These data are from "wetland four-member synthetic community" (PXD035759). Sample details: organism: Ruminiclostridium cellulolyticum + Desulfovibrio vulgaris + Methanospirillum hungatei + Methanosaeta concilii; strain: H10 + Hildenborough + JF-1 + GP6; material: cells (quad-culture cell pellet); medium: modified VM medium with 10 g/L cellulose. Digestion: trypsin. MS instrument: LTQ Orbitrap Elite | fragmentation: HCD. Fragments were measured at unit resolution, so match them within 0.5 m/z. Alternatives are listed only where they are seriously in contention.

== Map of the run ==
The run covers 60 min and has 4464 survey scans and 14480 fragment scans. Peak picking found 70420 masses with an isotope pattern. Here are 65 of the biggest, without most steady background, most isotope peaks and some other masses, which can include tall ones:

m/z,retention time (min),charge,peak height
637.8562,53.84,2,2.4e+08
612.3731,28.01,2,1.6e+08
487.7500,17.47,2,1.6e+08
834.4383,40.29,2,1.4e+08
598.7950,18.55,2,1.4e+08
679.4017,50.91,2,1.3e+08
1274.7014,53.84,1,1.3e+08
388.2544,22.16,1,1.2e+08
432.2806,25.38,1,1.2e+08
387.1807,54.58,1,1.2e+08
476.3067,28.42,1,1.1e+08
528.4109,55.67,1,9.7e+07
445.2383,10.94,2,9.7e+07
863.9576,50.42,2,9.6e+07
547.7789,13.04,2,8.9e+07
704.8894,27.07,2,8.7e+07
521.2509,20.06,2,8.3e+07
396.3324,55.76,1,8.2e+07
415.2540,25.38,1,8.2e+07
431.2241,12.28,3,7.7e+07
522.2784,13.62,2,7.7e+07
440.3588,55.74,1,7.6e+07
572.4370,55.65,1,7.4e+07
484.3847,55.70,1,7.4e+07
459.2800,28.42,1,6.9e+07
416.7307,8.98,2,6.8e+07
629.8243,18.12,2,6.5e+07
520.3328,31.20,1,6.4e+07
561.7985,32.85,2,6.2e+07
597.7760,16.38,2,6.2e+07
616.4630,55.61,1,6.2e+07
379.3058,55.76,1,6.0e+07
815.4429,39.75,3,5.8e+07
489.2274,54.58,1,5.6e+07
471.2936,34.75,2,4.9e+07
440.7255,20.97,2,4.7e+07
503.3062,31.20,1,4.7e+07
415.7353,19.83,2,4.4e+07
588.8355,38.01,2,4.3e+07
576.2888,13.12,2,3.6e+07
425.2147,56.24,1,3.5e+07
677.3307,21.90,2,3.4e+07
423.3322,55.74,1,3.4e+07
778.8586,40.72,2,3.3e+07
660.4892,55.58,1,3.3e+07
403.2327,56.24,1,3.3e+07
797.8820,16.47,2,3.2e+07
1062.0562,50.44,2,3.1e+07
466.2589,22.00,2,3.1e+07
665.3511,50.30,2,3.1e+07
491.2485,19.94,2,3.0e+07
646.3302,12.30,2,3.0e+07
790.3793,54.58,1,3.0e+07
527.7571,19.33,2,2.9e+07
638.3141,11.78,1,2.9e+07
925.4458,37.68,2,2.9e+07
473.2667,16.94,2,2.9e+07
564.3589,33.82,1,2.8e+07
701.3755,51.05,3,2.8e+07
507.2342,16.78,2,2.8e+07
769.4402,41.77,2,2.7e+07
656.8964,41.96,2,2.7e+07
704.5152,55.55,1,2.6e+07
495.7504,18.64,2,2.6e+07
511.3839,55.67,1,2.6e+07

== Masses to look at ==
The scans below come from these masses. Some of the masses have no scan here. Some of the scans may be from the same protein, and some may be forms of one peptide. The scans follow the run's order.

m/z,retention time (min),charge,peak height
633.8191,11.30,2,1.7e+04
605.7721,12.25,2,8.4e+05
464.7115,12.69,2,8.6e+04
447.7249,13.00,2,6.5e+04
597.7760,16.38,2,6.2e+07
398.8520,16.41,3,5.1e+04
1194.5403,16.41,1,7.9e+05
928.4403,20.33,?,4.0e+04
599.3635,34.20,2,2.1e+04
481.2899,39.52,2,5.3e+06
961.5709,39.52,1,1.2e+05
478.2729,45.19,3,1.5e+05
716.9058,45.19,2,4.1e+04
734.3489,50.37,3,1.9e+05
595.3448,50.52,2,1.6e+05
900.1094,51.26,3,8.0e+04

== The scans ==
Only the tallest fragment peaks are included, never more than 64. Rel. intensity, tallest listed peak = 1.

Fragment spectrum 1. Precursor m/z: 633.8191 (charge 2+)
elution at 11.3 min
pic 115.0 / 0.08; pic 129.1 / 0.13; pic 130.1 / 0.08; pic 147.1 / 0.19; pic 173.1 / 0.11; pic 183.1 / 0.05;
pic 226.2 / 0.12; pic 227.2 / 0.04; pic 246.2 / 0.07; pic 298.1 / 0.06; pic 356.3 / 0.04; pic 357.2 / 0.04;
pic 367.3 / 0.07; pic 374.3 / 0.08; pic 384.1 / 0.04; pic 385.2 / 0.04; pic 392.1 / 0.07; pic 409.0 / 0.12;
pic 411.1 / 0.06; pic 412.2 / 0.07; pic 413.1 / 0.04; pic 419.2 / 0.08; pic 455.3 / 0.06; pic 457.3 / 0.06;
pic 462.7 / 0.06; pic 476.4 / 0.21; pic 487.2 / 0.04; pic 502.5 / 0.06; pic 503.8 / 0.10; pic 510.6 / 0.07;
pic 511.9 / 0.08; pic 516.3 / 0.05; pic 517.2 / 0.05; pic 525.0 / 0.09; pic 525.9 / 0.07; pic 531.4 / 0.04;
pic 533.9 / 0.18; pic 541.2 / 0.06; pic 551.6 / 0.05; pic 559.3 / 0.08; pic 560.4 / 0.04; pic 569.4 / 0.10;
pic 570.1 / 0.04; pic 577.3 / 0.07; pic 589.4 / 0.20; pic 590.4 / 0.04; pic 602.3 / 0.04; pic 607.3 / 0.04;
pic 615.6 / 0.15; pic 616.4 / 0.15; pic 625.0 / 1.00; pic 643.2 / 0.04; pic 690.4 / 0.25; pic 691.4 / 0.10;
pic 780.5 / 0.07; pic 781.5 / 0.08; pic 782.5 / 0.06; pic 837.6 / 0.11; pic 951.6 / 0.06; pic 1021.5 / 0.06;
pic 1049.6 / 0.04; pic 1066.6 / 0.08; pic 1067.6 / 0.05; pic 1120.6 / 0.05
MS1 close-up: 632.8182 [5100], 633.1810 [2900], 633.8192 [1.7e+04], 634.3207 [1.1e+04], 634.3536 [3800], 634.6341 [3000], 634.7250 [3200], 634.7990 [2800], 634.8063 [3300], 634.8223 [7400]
Ions assigned:
147.1,y1
246.2,y2
374.3,y3
502.5,y4
589.4,y5
690.4,y6
837.6,y7
951.6,y8
476.4,y8(2+)
1066.6,y9
533.9,y9(2+)
569.4,y10(2+)
577.3,b5
1021.5,b9
129.1,y1-18
356.3,y3-18
357.2,y3-17
1049.6,y9-17
525.0,y9-18(2+)
183.1,b2-18
298.1,b3-18
412.2,b4-18
559.3,b5-18
173.1,a2
625.0,parent-18(2+)
590.4,y5 M+1
691.4,y6 M+1
1067.6,y9 M+1
Likeliest peptide: EADNFTSKQVK
Match confidence: near certain
From: Large ribosomal subunit protein bL17 (rplQ, B8I809)

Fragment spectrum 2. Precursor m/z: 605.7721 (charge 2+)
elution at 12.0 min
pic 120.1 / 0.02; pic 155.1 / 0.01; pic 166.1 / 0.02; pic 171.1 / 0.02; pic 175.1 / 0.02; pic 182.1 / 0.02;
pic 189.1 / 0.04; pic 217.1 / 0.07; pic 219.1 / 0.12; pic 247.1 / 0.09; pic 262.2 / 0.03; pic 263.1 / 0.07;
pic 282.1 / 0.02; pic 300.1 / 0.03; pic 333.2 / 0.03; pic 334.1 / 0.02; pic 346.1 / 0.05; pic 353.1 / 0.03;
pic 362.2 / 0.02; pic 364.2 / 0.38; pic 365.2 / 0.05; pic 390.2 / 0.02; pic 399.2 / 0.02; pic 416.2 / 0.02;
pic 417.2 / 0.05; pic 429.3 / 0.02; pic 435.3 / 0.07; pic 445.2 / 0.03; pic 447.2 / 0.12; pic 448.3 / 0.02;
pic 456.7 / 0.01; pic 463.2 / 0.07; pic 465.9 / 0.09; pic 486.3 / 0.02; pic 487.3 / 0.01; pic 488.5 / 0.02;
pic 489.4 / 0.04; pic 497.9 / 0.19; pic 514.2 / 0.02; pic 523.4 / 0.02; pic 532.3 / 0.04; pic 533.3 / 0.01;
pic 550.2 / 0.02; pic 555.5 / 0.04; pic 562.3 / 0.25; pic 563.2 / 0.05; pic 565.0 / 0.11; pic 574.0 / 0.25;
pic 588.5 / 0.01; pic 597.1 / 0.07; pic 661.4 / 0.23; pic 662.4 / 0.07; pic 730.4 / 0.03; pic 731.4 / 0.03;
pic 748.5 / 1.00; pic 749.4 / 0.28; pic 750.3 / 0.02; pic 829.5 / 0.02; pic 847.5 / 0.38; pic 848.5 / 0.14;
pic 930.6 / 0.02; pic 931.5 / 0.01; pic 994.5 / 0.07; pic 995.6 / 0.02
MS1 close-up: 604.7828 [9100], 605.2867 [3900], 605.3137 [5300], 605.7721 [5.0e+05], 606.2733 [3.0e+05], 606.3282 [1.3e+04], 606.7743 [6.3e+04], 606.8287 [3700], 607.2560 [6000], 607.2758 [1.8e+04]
Ions assigned:
175.1,y1
262.2,y2
333.2,y3
447.2,y4
562.3,y5
661.4,y6
748.5,y7
847.5,y8
994.5,y9
497.9,y9(2+)
555.5,y10(2+)
217.1,b2
364.2,b3
463.2,b4
550.2,b5
429.3,y4-18
730.4,y7-18
346.1,b3-18
445.2,b4-18
532.3,b5-18
189.1,a2
435.3,a4
365.2,b3 M+1
448.3,y4 M+1
533.3,b5-18 M+1
563.2,y5 M+1
662.4,y6 M+1
749.4,y7 M+1
848.5,y8 M+1
995.6,y9 M+1
Likeliest peptide: TDM(+15.99)VSVDNASR
Match confidence: near certain
From: Large ribosomal subunit protein bL17 (rplQ, B8I809)

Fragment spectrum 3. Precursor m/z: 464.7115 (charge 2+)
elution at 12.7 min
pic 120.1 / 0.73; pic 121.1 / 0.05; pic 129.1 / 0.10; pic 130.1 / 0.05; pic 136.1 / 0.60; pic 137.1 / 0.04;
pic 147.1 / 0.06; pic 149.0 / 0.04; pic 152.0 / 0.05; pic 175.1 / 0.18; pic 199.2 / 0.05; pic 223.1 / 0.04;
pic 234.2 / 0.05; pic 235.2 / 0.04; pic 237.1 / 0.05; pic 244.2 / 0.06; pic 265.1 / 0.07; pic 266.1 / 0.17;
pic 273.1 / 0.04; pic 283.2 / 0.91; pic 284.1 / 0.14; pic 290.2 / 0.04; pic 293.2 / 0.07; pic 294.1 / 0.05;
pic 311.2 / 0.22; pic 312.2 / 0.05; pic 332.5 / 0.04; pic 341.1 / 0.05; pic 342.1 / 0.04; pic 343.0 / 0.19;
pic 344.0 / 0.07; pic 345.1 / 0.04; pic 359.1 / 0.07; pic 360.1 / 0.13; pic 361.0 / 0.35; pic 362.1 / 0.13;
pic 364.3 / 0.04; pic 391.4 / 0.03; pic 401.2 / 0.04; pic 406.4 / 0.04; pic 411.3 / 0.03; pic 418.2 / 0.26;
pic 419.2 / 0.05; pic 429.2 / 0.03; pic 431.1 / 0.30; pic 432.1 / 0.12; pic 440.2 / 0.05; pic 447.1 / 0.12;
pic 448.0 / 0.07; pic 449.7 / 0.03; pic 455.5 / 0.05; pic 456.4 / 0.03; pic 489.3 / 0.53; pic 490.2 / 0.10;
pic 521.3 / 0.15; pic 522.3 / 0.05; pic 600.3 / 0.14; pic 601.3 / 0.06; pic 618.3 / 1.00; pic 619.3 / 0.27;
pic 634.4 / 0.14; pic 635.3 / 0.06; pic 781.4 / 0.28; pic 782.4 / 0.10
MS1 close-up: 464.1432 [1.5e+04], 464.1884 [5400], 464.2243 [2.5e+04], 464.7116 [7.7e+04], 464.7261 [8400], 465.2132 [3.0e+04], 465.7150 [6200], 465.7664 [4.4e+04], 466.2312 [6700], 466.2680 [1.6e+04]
Ions assigned:
175.1,y1
290.2,y2
361.0,y3
418.2,y4
489.3,y5
618.3,y6
781.4,y7
311.2,b2
440.2,b3
273.1,y2-17
401.2,y4-17
600.3,y6-18
293.2,b2-18
283.2,a2
136.1,imm Y
419.2,y4 M+1
490.2,y5 M+1
619.3,y6 M+1
782.4,y7 M+1
Likeliest peptide: FYEAGADR
Match confidence: near certain
From: Radical SAM domain protein (Ccel_3189, B8I0F3)

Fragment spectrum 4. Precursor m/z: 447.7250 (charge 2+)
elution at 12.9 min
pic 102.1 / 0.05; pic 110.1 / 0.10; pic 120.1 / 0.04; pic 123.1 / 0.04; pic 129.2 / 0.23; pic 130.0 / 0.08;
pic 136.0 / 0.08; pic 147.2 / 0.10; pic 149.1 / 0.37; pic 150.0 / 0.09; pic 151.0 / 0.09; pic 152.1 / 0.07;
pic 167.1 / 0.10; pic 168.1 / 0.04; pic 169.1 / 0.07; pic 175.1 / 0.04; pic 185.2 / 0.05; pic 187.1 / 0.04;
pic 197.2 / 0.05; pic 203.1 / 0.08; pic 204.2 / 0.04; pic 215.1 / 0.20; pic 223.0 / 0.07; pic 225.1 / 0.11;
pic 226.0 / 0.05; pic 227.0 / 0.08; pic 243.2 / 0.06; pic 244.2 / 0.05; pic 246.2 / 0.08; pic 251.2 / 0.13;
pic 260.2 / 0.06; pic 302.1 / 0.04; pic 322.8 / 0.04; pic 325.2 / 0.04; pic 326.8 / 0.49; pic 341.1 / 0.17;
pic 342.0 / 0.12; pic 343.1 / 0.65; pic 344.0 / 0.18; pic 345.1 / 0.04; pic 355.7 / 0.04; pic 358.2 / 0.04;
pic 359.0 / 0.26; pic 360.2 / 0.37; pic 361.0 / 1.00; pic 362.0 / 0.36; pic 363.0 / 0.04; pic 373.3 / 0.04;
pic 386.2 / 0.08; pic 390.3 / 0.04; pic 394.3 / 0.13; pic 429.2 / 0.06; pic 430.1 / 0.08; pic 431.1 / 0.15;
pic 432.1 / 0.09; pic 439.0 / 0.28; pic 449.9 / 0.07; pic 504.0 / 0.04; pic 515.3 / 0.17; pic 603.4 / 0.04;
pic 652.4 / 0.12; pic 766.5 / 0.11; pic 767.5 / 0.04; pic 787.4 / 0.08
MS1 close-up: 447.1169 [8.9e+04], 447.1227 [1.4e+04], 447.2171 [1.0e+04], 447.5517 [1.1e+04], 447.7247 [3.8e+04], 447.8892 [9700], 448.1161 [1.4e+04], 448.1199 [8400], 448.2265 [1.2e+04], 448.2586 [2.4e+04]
Ions assigned:
147.2,y1
766.5,y6
129.2,y1-18
358.2,y3-17
373.3,b3-18
439.0,parent-18(2+)
767.5,y6 M+1
Likeliest peptide: KMMEDLK
Match confidence: long shot
From: Periplasmic ligand-binding sensor protein / PAS/PAC sensor protein (Mhun_1958, Q2FRM7, Methanospirillum hungatei), if the peptide is right

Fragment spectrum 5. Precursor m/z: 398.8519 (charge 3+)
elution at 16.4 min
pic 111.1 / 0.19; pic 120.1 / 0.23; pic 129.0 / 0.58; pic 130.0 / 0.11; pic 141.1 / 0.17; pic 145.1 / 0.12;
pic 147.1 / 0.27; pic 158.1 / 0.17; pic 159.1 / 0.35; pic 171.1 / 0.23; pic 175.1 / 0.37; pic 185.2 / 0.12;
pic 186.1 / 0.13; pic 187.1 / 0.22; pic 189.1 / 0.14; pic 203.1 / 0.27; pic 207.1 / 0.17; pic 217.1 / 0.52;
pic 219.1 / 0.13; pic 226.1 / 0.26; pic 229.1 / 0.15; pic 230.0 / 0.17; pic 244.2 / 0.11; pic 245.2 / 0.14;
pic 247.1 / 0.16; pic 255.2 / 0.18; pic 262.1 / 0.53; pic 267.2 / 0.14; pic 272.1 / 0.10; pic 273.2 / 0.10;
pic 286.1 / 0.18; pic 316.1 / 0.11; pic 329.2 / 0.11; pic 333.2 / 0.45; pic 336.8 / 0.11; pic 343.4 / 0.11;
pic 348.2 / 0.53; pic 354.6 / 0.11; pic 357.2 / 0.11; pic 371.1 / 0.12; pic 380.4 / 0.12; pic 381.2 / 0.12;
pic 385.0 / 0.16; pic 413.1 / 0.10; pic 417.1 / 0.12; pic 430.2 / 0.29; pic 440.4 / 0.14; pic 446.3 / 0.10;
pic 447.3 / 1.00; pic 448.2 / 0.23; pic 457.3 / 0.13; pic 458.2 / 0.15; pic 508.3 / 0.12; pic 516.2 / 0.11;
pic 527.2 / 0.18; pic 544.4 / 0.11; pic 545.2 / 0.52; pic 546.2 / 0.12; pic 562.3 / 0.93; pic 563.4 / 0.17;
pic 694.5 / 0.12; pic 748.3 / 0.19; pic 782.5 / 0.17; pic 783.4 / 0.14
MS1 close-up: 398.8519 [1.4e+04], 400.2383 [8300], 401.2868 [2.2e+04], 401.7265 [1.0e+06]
Against scan 2, this peptide measures about 16.00 Da lighter. Recurring here: scan 2's b2, y1, y2, y3, y4 and y5. Moved by the same mass: scan 2's b3 to 348.2.
Ions assigned:
175.1,y1
262.1,y2
333.2,y3
447.3,y4
562.3,y5
217.1,b2
348.2,b3
158.1,y1-17
244.2,y2-18
516.2,b5-18
189.1,a2
430.2,y4-17 or b4-17
748.3,y7 or b7
448.2,y4 M+1
563.4,y5 M+1
Likeliest peptide: TDMVSVDNASR
Match confidence: near certain
From: Large ribosomal subunit protein bL17 (rplQ, B8I809)

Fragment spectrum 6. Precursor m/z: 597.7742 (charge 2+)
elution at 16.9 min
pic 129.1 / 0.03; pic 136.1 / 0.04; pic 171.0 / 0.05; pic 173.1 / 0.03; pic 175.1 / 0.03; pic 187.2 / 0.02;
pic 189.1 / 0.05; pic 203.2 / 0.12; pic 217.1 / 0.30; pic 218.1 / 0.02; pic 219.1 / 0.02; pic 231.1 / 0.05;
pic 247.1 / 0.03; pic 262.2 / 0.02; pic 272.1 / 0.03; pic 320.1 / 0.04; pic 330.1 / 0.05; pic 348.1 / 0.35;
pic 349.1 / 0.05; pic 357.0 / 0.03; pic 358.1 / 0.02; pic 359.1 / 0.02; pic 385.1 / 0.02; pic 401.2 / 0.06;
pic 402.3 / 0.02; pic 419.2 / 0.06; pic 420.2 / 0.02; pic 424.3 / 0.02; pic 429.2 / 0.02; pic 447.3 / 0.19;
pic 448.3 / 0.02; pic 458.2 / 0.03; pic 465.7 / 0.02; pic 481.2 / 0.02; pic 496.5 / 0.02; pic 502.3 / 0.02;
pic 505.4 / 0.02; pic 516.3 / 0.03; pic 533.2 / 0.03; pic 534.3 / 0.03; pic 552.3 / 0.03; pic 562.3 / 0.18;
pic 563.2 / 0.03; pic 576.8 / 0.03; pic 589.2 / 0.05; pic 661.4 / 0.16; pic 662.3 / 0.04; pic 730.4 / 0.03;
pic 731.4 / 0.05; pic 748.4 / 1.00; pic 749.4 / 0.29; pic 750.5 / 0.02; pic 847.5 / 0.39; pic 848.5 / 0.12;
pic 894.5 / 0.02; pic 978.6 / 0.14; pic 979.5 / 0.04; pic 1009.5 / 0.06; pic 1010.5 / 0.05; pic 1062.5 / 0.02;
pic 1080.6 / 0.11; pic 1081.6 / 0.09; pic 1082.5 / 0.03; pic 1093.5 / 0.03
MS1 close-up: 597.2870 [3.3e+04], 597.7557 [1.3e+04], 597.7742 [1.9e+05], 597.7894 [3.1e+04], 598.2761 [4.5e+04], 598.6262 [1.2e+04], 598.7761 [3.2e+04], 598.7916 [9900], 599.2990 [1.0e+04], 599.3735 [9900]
Same neutral mass as scan 5, in a different charge state and at about the same time. The peaks in common include scan 5's b2, b3, y1, y2 and y5.
Ions assigned:
175.1,y1
262.2,y2
562.3,y5
661.4,y6
748.4,y7
847.5,y8
424.3,y8(2+)
978.6,y9
1093.5,y10
217.1,b2
348.1,b3
534.3,b5
731.4,y7-17
330.1,b3-18
516.3,b5-18
189.1,a2
320.1,a3
419.2,a4
447.3,y4 or b4
563.2,y5 M+1
662.3,y6 M+1
749.4,y7 M+1
848.5,y8 M+1
979.5,y9 M+1
Likeliest peptide: TDMVSVDNASR
Match confidence: near certain
From: Large ribosomal subunit protein bL17 (rplQ, B8I809)

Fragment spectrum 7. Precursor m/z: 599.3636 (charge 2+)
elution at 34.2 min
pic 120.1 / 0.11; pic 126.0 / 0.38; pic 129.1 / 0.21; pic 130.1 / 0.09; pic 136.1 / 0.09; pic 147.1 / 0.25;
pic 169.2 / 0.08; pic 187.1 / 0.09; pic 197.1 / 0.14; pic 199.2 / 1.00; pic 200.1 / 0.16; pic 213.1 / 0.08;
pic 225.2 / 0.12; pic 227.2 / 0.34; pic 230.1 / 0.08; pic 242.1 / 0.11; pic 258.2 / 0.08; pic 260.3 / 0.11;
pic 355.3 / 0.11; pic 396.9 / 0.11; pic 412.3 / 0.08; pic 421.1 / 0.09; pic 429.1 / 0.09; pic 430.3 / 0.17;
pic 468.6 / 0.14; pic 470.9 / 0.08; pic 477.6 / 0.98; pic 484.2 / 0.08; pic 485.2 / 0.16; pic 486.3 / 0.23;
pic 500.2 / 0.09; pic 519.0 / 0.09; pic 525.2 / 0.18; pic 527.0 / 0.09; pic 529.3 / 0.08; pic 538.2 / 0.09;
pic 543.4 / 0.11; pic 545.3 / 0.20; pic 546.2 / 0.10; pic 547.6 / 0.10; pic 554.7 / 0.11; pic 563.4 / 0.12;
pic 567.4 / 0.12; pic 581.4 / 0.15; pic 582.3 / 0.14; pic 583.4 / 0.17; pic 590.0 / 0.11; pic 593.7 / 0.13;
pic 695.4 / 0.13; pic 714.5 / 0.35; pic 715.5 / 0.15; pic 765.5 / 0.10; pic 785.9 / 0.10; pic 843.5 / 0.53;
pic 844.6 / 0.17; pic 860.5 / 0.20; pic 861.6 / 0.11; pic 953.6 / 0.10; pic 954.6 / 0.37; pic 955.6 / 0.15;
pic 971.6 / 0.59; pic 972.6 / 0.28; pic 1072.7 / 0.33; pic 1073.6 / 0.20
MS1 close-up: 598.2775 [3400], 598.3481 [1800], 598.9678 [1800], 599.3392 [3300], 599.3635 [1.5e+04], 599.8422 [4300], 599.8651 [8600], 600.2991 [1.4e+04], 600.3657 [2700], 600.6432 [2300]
Ions assigned:
147.1,y1
260.3,y2
430.3,y4
543.4,y5
714.5,y7
843.5,y8
971.6,y9
486.3,y9(2+)
227.2,b2
484.2,b4
129.1,y1-18
412.3,y4-18
953.6,y9-18
199.2,a2
355.3,b3 or y3-18
715.5,y7 M+1
844.6,y8 M+1
972.6,y9 M+1
Likeliest peptide: LIQEGNLGLIK
Match confidence: near certain
From: RNA polymerase sigma factor SigA (sigA, B8I6N1)

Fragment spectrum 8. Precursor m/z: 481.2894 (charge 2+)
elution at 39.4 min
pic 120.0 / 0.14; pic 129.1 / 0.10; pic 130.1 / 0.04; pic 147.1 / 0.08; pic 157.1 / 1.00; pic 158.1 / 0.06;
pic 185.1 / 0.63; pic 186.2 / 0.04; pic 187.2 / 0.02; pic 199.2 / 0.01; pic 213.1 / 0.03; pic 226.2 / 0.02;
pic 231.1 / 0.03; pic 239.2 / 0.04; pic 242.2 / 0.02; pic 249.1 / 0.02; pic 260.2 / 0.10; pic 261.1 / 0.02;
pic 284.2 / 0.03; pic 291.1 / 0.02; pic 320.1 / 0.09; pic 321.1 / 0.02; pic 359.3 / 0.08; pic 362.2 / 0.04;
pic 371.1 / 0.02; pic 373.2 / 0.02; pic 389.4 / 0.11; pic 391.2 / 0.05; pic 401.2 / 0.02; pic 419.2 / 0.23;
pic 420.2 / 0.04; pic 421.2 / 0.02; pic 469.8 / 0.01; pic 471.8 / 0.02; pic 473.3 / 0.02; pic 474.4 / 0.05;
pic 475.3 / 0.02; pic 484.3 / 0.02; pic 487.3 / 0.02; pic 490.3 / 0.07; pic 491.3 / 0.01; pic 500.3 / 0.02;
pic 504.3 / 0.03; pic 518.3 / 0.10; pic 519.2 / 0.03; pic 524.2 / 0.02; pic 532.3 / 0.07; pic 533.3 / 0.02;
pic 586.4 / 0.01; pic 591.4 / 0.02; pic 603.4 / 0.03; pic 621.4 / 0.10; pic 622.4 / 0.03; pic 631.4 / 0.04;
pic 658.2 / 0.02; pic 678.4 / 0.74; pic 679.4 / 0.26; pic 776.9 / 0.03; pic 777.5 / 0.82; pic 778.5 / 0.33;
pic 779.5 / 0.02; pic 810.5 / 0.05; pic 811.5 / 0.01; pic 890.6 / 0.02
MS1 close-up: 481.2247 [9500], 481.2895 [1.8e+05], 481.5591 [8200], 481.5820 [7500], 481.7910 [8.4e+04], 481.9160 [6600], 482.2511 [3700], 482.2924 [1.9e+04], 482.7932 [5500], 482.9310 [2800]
Ions assigned:
147.1,y1
260.2,y2
359.3,y3
474.4,y4
621.4,y5
678.4,y6
777.5,y7
389.4,y7(2+)
890.6,y8
185.1,b2
284.2,b3
129.1,y1-18
157.1,a2
120.0,imm F
475.3,y4 M+1
622.4,y5 M+1
679.4,y6 M+1
778.5,y7 M+1
Likeliest peptide: ALVGFDVIK
Match confidence: near certain
From: Peptidase M16 domain protein (Ccel_2447, B8I611)

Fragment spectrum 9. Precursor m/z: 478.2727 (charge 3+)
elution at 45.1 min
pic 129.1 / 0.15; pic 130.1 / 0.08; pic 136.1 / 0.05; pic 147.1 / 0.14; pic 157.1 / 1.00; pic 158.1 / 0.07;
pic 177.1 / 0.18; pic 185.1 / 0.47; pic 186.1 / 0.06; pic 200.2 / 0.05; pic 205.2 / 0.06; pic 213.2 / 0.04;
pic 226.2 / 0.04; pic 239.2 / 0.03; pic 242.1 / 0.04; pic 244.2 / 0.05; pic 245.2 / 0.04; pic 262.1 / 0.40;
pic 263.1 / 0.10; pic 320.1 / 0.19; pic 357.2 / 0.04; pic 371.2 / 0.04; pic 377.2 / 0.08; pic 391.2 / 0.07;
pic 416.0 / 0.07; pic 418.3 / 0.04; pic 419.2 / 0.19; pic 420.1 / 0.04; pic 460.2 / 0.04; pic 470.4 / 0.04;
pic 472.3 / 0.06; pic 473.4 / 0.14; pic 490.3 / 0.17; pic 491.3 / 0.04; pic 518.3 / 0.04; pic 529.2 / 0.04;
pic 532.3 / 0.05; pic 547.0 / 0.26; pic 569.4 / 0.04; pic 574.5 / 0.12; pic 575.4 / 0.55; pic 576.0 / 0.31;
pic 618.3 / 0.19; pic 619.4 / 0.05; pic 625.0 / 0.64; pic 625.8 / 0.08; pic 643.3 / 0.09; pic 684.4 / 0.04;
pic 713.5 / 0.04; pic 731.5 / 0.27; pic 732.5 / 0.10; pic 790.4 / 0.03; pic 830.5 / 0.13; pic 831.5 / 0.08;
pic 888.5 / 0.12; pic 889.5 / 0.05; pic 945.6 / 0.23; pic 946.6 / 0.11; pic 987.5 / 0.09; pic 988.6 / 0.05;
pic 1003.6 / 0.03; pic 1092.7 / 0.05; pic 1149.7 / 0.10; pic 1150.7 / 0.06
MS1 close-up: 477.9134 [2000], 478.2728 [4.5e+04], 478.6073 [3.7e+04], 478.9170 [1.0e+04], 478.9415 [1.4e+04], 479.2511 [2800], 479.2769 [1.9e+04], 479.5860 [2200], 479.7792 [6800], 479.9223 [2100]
Against scan 8, the neutral mass is about 471.23 Da heavier. Shared peaks include that scan's b2 and y1. Moved by the same mass: that scan's y2 to 731.5 (y6 here), y3 to 830.5 (y7 here), y4 to 945.6 (y8 here), y5 to 1092.7 (y9 here), y6 to 1149.7 (y10 here).
Ions assigned:
147.1,y1
262.1,y2
377.2,y3
490.3,y4
618.3,y5
731.5,y6
830.5,y7
416.0,y7(2+)
945.6,y8
473.4,y8(2+)
1092.7,y9
547.0,y9(2+)
1149.7,y10
575.4,y10(2+)
625.0,y11(2+)
185.1,b2
129.1,y1-18
244.2,y2-18
713.5,y6-18
357.2,y6-18(2+)
470.4,b5-18
684.4,b7-18
157.1,a2
491.3,y4 M+1
619.4,y5 M+1
732.5,y6 M+1
831.5,y7 M+1
946.6,y8 M+1
1150.7,y10 M+1
Likeliest peptide: ALVGFDVIKLDDK
Match confidence: near certain
From: Peptidase M16 domain protein (Ccel_2447, B8I611)

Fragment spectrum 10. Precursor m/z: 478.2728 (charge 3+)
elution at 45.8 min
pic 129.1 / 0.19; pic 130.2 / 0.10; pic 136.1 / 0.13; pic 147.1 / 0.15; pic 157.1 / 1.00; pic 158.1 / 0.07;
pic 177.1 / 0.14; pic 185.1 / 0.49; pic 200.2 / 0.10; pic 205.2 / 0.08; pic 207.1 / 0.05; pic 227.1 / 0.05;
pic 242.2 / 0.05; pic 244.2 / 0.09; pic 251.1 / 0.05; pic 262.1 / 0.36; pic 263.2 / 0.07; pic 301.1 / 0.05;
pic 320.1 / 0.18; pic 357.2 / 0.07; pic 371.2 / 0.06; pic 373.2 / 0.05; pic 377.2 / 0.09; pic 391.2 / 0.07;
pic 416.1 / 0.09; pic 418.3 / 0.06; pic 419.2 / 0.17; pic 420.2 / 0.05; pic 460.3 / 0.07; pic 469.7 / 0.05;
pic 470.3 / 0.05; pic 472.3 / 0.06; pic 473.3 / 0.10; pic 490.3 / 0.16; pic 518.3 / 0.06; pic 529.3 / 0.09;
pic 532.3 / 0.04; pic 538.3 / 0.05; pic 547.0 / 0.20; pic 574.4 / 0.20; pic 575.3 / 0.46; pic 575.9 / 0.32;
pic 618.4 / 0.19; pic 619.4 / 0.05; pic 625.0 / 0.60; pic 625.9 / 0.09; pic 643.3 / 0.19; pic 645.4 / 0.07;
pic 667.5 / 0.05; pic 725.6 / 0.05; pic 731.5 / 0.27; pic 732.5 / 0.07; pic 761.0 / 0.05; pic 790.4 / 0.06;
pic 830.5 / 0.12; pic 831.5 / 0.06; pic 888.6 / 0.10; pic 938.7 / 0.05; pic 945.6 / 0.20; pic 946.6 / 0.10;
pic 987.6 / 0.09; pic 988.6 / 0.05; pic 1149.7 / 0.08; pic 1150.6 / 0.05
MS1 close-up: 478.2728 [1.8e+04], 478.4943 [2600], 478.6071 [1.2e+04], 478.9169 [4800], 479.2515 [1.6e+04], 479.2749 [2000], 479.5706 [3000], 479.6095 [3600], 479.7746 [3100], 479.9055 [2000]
The same precursor as scan 9. Recurring here: scan 9's y7, y7(2+), y8, y8(2+), y9(2+), y10, y10(2+) and y11(2+).
Ions assigned:
147.1,y1
262.1,y2
377.2,y3
490.3,y4
618.4,y5
731.5,y6
830.5,y7
416.1,y7(2+)
945.6,y8
473.3,y8(2+)
547.0,y9(2+)
1149.7,y10
575.3,y10(2+)
625.0,y11(2+)
185.1,b2
129.1,y1-18
244.2,y2-18
357.2,y6-18(2+)
470.3,b5-18
157.1,a2
460.3,a5
619.4,y5 M+1
732.5,y6 M+1
831.5,y7 M+1
946.6,y8 M+1
1150.6,y10 M+1
Likeliest peptide: ALVGFDVIKLDDK
Match confidence: near certain
From: Peptidase M16 domain protein (Ccel_2447, B8I611)

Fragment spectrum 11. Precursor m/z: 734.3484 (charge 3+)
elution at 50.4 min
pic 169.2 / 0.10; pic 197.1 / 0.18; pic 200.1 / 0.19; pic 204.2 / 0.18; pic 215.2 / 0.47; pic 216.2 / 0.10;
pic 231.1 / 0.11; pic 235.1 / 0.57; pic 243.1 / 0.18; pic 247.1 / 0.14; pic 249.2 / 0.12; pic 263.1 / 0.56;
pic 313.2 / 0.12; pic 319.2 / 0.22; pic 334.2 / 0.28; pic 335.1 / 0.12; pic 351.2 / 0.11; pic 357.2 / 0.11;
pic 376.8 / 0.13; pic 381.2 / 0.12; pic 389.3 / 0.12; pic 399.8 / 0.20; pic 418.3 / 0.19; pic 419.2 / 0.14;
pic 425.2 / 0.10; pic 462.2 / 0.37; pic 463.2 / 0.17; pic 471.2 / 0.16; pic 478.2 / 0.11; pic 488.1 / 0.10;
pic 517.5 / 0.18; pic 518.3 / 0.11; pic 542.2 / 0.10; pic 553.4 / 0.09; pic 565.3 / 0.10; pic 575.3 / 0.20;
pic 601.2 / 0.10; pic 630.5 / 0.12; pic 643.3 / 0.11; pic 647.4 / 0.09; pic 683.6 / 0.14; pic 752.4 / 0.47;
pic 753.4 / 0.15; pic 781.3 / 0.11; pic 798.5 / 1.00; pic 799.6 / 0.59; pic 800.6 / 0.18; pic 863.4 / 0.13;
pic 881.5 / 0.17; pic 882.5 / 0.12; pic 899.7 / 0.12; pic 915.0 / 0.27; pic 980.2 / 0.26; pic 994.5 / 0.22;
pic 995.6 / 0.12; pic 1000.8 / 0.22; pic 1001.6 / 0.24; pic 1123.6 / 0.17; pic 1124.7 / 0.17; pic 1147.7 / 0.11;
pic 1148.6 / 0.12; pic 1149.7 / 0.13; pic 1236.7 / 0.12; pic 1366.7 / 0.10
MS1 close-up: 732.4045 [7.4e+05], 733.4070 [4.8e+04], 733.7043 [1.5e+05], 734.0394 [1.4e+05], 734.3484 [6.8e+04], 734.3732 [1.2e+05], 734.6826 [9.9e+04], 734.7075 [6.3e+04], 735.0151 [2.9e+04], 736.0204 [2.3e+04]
Ions assigned:
389.3,y3
752.4,y6
376.8,y6(2+)
881.5,y7
994.5,y8
1123.6,y9
1236.7,y10
683.6,y11(2+)
980.2,y16(2+)
243.1,b2
863.4,y7-18
471.2,b4-18
215.2,a2
542.2,b5-18 or y13-18(3+)
753.4,y6 M+1
882.5,y7 M+1
995.6,y8 M+1
Likeliest peptide: EIMDAFEEIELEPEHIEK
Match confidence: very likely
From: RNA polymerase sigma factor SigA (sigA, B8I6N1)

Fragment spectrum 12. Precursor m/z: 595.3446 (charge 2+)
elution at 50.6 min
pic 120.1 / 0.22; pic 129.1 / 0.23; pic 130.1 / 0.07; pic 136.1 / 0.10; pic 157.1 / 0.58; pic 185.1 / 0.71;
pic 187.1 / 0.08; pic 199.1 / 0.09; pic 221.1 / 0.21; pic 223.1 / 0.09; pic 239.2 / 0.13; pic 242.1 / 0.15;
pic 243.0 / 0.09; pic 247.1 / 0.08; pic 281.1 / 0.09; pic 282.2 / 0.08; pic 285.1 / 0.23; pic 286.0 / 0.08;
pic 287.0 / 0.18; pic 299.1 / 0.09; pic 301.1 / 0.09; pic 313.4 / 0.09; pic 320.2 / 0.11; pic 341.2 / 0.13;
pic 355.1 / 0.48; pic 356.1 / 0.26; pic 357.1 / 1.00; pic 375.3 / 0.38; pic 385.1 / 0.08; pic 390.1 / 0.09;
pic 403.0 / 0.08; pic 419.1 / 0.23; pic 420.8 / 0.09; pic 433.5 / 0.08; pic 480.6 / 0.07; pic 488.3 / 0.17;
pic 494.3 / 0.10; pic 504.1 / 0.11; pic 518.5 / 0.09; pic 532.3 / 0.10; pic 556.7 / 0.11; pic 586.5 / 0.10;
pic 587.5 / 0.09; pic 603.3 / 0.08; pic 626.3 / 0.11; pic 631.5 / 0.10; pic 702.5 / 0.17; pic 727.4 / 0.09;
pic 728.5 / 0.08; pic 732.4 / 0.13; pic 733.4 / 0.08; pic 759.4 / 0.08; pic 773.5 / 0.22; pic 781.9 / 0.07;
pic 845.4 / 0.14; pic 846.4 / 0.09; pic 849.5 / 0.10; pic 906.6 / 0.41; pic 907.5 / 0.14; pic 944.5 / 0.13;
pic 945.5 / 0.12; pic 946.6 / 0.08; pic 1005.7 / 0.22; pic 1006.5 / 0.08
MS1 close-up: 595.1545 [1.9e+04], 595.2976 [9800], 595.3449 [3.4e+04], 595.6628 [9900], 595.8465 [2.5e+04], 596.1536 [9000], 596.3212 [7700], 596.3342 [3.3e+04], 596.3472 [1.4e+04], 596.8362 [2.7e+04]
Relative to scan 8, the neutral mass is about 228.11 Da heavier. The peaks in common include scan 8's b2. Shifted by that mass: that scan's y1 to 375.3 (y3 here), y5 to 849.5 (y7 here), y6 to 906.6 (y8 here), y7 to 1005.7 (y9 here).
Ions assigned:
247.1,y2
375.3,y3
849.5,y7
906.6,y8
1005.7,y9
185.1,b2
341.2,b4
603.3,b6
157.1,a2
488.3,y4 or b5
702.5,y6 or b7
586.5,parent-18(2+)
120.1,imm F
907.5,y8 M+1
1006.5,y9 M+1
Likeliest peptide: ALVGFDVIKLD
Match confidence: near certain
From: Peptidase M16 domain protein (Ccel_2447, B8I611)

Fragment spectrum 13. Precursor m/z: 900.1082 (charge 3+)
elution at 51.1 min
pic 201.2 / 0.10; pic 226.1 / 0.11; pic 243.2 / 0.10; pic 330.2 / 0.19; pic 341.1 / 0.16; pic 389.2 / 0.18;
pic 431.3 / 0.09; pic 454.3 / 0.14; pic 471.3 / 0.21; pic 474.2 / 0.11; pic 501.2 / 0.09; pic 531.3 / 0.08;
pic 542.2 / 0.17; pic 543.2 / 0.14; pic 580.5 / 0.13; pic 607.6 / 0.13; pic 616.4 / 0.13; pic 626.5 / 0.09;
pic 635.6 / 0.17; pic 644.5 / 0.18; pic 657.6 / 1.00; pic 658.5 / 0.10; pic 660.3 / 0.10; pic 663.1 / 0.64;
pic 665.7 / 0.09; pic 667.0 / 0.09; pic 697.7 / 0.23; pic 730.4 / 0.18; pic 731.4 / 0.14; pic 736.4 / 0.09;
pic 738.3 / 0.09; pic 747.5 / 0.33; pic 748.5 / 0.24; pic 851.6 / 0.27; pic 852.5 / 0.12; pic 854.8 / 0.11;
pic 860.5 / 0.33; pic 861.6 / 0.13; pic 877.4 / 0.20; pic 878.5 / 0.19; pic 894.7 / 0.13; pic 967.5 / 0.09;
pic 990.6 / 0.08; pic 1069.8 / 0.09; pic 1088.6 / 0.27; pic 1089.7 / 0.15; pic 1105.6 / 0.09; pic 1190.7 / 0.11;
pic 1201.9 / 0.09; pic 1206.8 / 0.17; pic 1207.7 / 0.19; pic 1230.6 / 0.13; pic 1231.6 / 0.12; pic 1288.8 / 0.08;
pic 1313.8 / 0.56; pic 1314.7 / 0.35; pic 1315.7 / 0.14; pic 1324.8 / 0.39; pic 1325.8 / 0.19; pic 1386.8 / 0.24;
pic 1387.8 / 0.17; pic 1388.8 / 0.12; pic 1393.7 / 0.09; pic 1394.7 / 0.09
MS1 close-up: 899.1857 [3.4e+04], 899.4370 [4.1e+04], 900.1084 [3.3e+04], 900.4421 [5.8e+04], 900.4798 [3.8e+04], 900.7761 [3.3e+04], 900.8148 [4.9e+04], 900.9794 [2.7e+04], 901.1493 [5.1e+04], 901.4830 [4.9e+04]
Ions assigned:
389.2,y3
616.4,y5
730.4,y6
877.4,y7
990.6,y8
1105.6,y9
1206.8,y10
1190.7,y21(2+)
580.5,b11(2+)
1230.6,b12
1393.7,b13
697.7,b13(2+)
854.8,b16(2+)
1088.6,y9-17
1089.7,y9-17 M+1
1231.6,b12 M+1
1394.7,b13 M+1
Likeliest peptide: GNFNPKGEVTDAYVTDLFNNLNQK
Match confidence: near certain
From: Peptidase M16 domain protein (Ccel_2447, B8I611)

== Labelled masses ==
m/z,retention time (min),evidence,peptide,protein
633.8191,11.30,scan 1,EADNFTSKQVK,rplQ
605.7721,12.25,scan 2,TDM(+15.99)VSVDNASR,rplQ
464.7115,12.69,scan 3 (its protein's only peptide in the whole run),FYEAGADR,Radical SAM domain protein (B8I0F3) (rests on one peptide)
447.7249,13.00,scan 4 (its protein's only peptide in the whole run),KMMEDLK (only a guess),"Periplasmic ligand-binding sensor protein / PAS/PAC sensor protein (Q2FRM7), if the peptide is right (rests on one peptide)"
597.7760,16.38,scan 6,TDMVSVDNASR,rplQ
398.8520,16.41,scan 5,TDMVSVDNASR,rplQ
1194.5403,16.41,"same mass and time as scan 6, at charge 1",TDMVSVDNASR,rplQ
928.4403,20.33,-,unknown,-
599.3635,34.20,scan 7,LIQEGNLGLIK,sigA
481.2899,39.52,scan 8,ALVGFDVIK,Peptidase M16 domain protein (B8I611)
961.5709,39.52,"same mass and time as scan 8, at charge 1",ALVGFDVIK,Peptidase M16 domain protein (B8I611)
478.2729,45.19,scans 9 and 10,ALVGFDVIKLDDK,Peptidase M16 domain protein (B8I611)
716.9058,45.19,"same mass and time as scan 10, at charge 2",ALVGFDVIKLDDK,Peptidase M16 domain protein (B8I611)
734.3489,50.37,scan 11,EIMDAFEEIELEPEHIEK,sigA
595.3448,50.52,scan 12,ALVGFDVIKLD,Peptidase M16 domain protein (B8I611)
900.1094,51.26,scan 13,GNFNPKGEVTDAYVTDLFNNLNQK,Peptidase M16 domain protein (B8I611)

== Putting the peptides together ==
- Scans 1, 2, 5 and 6: 2 peptides of Large ribosomal subunit protein bL17 (rplQ, B8I809). These scans cover residues 55-65 and 99-109 of its 174 residues.
- Scans 7 and 11: 2 peptides of RNA polymerase sigma factor SigA (sigA, B8I6N1). These scans cover residues 29-46 and 151-161 of its 359 residues.
- Scans 8, 9, 10, 12 and 13: 4 peptides of Peptidase M16 domain protein (Ccel_2447, B8I611). These scans cover residues 1097-1133 of its 1137 residues.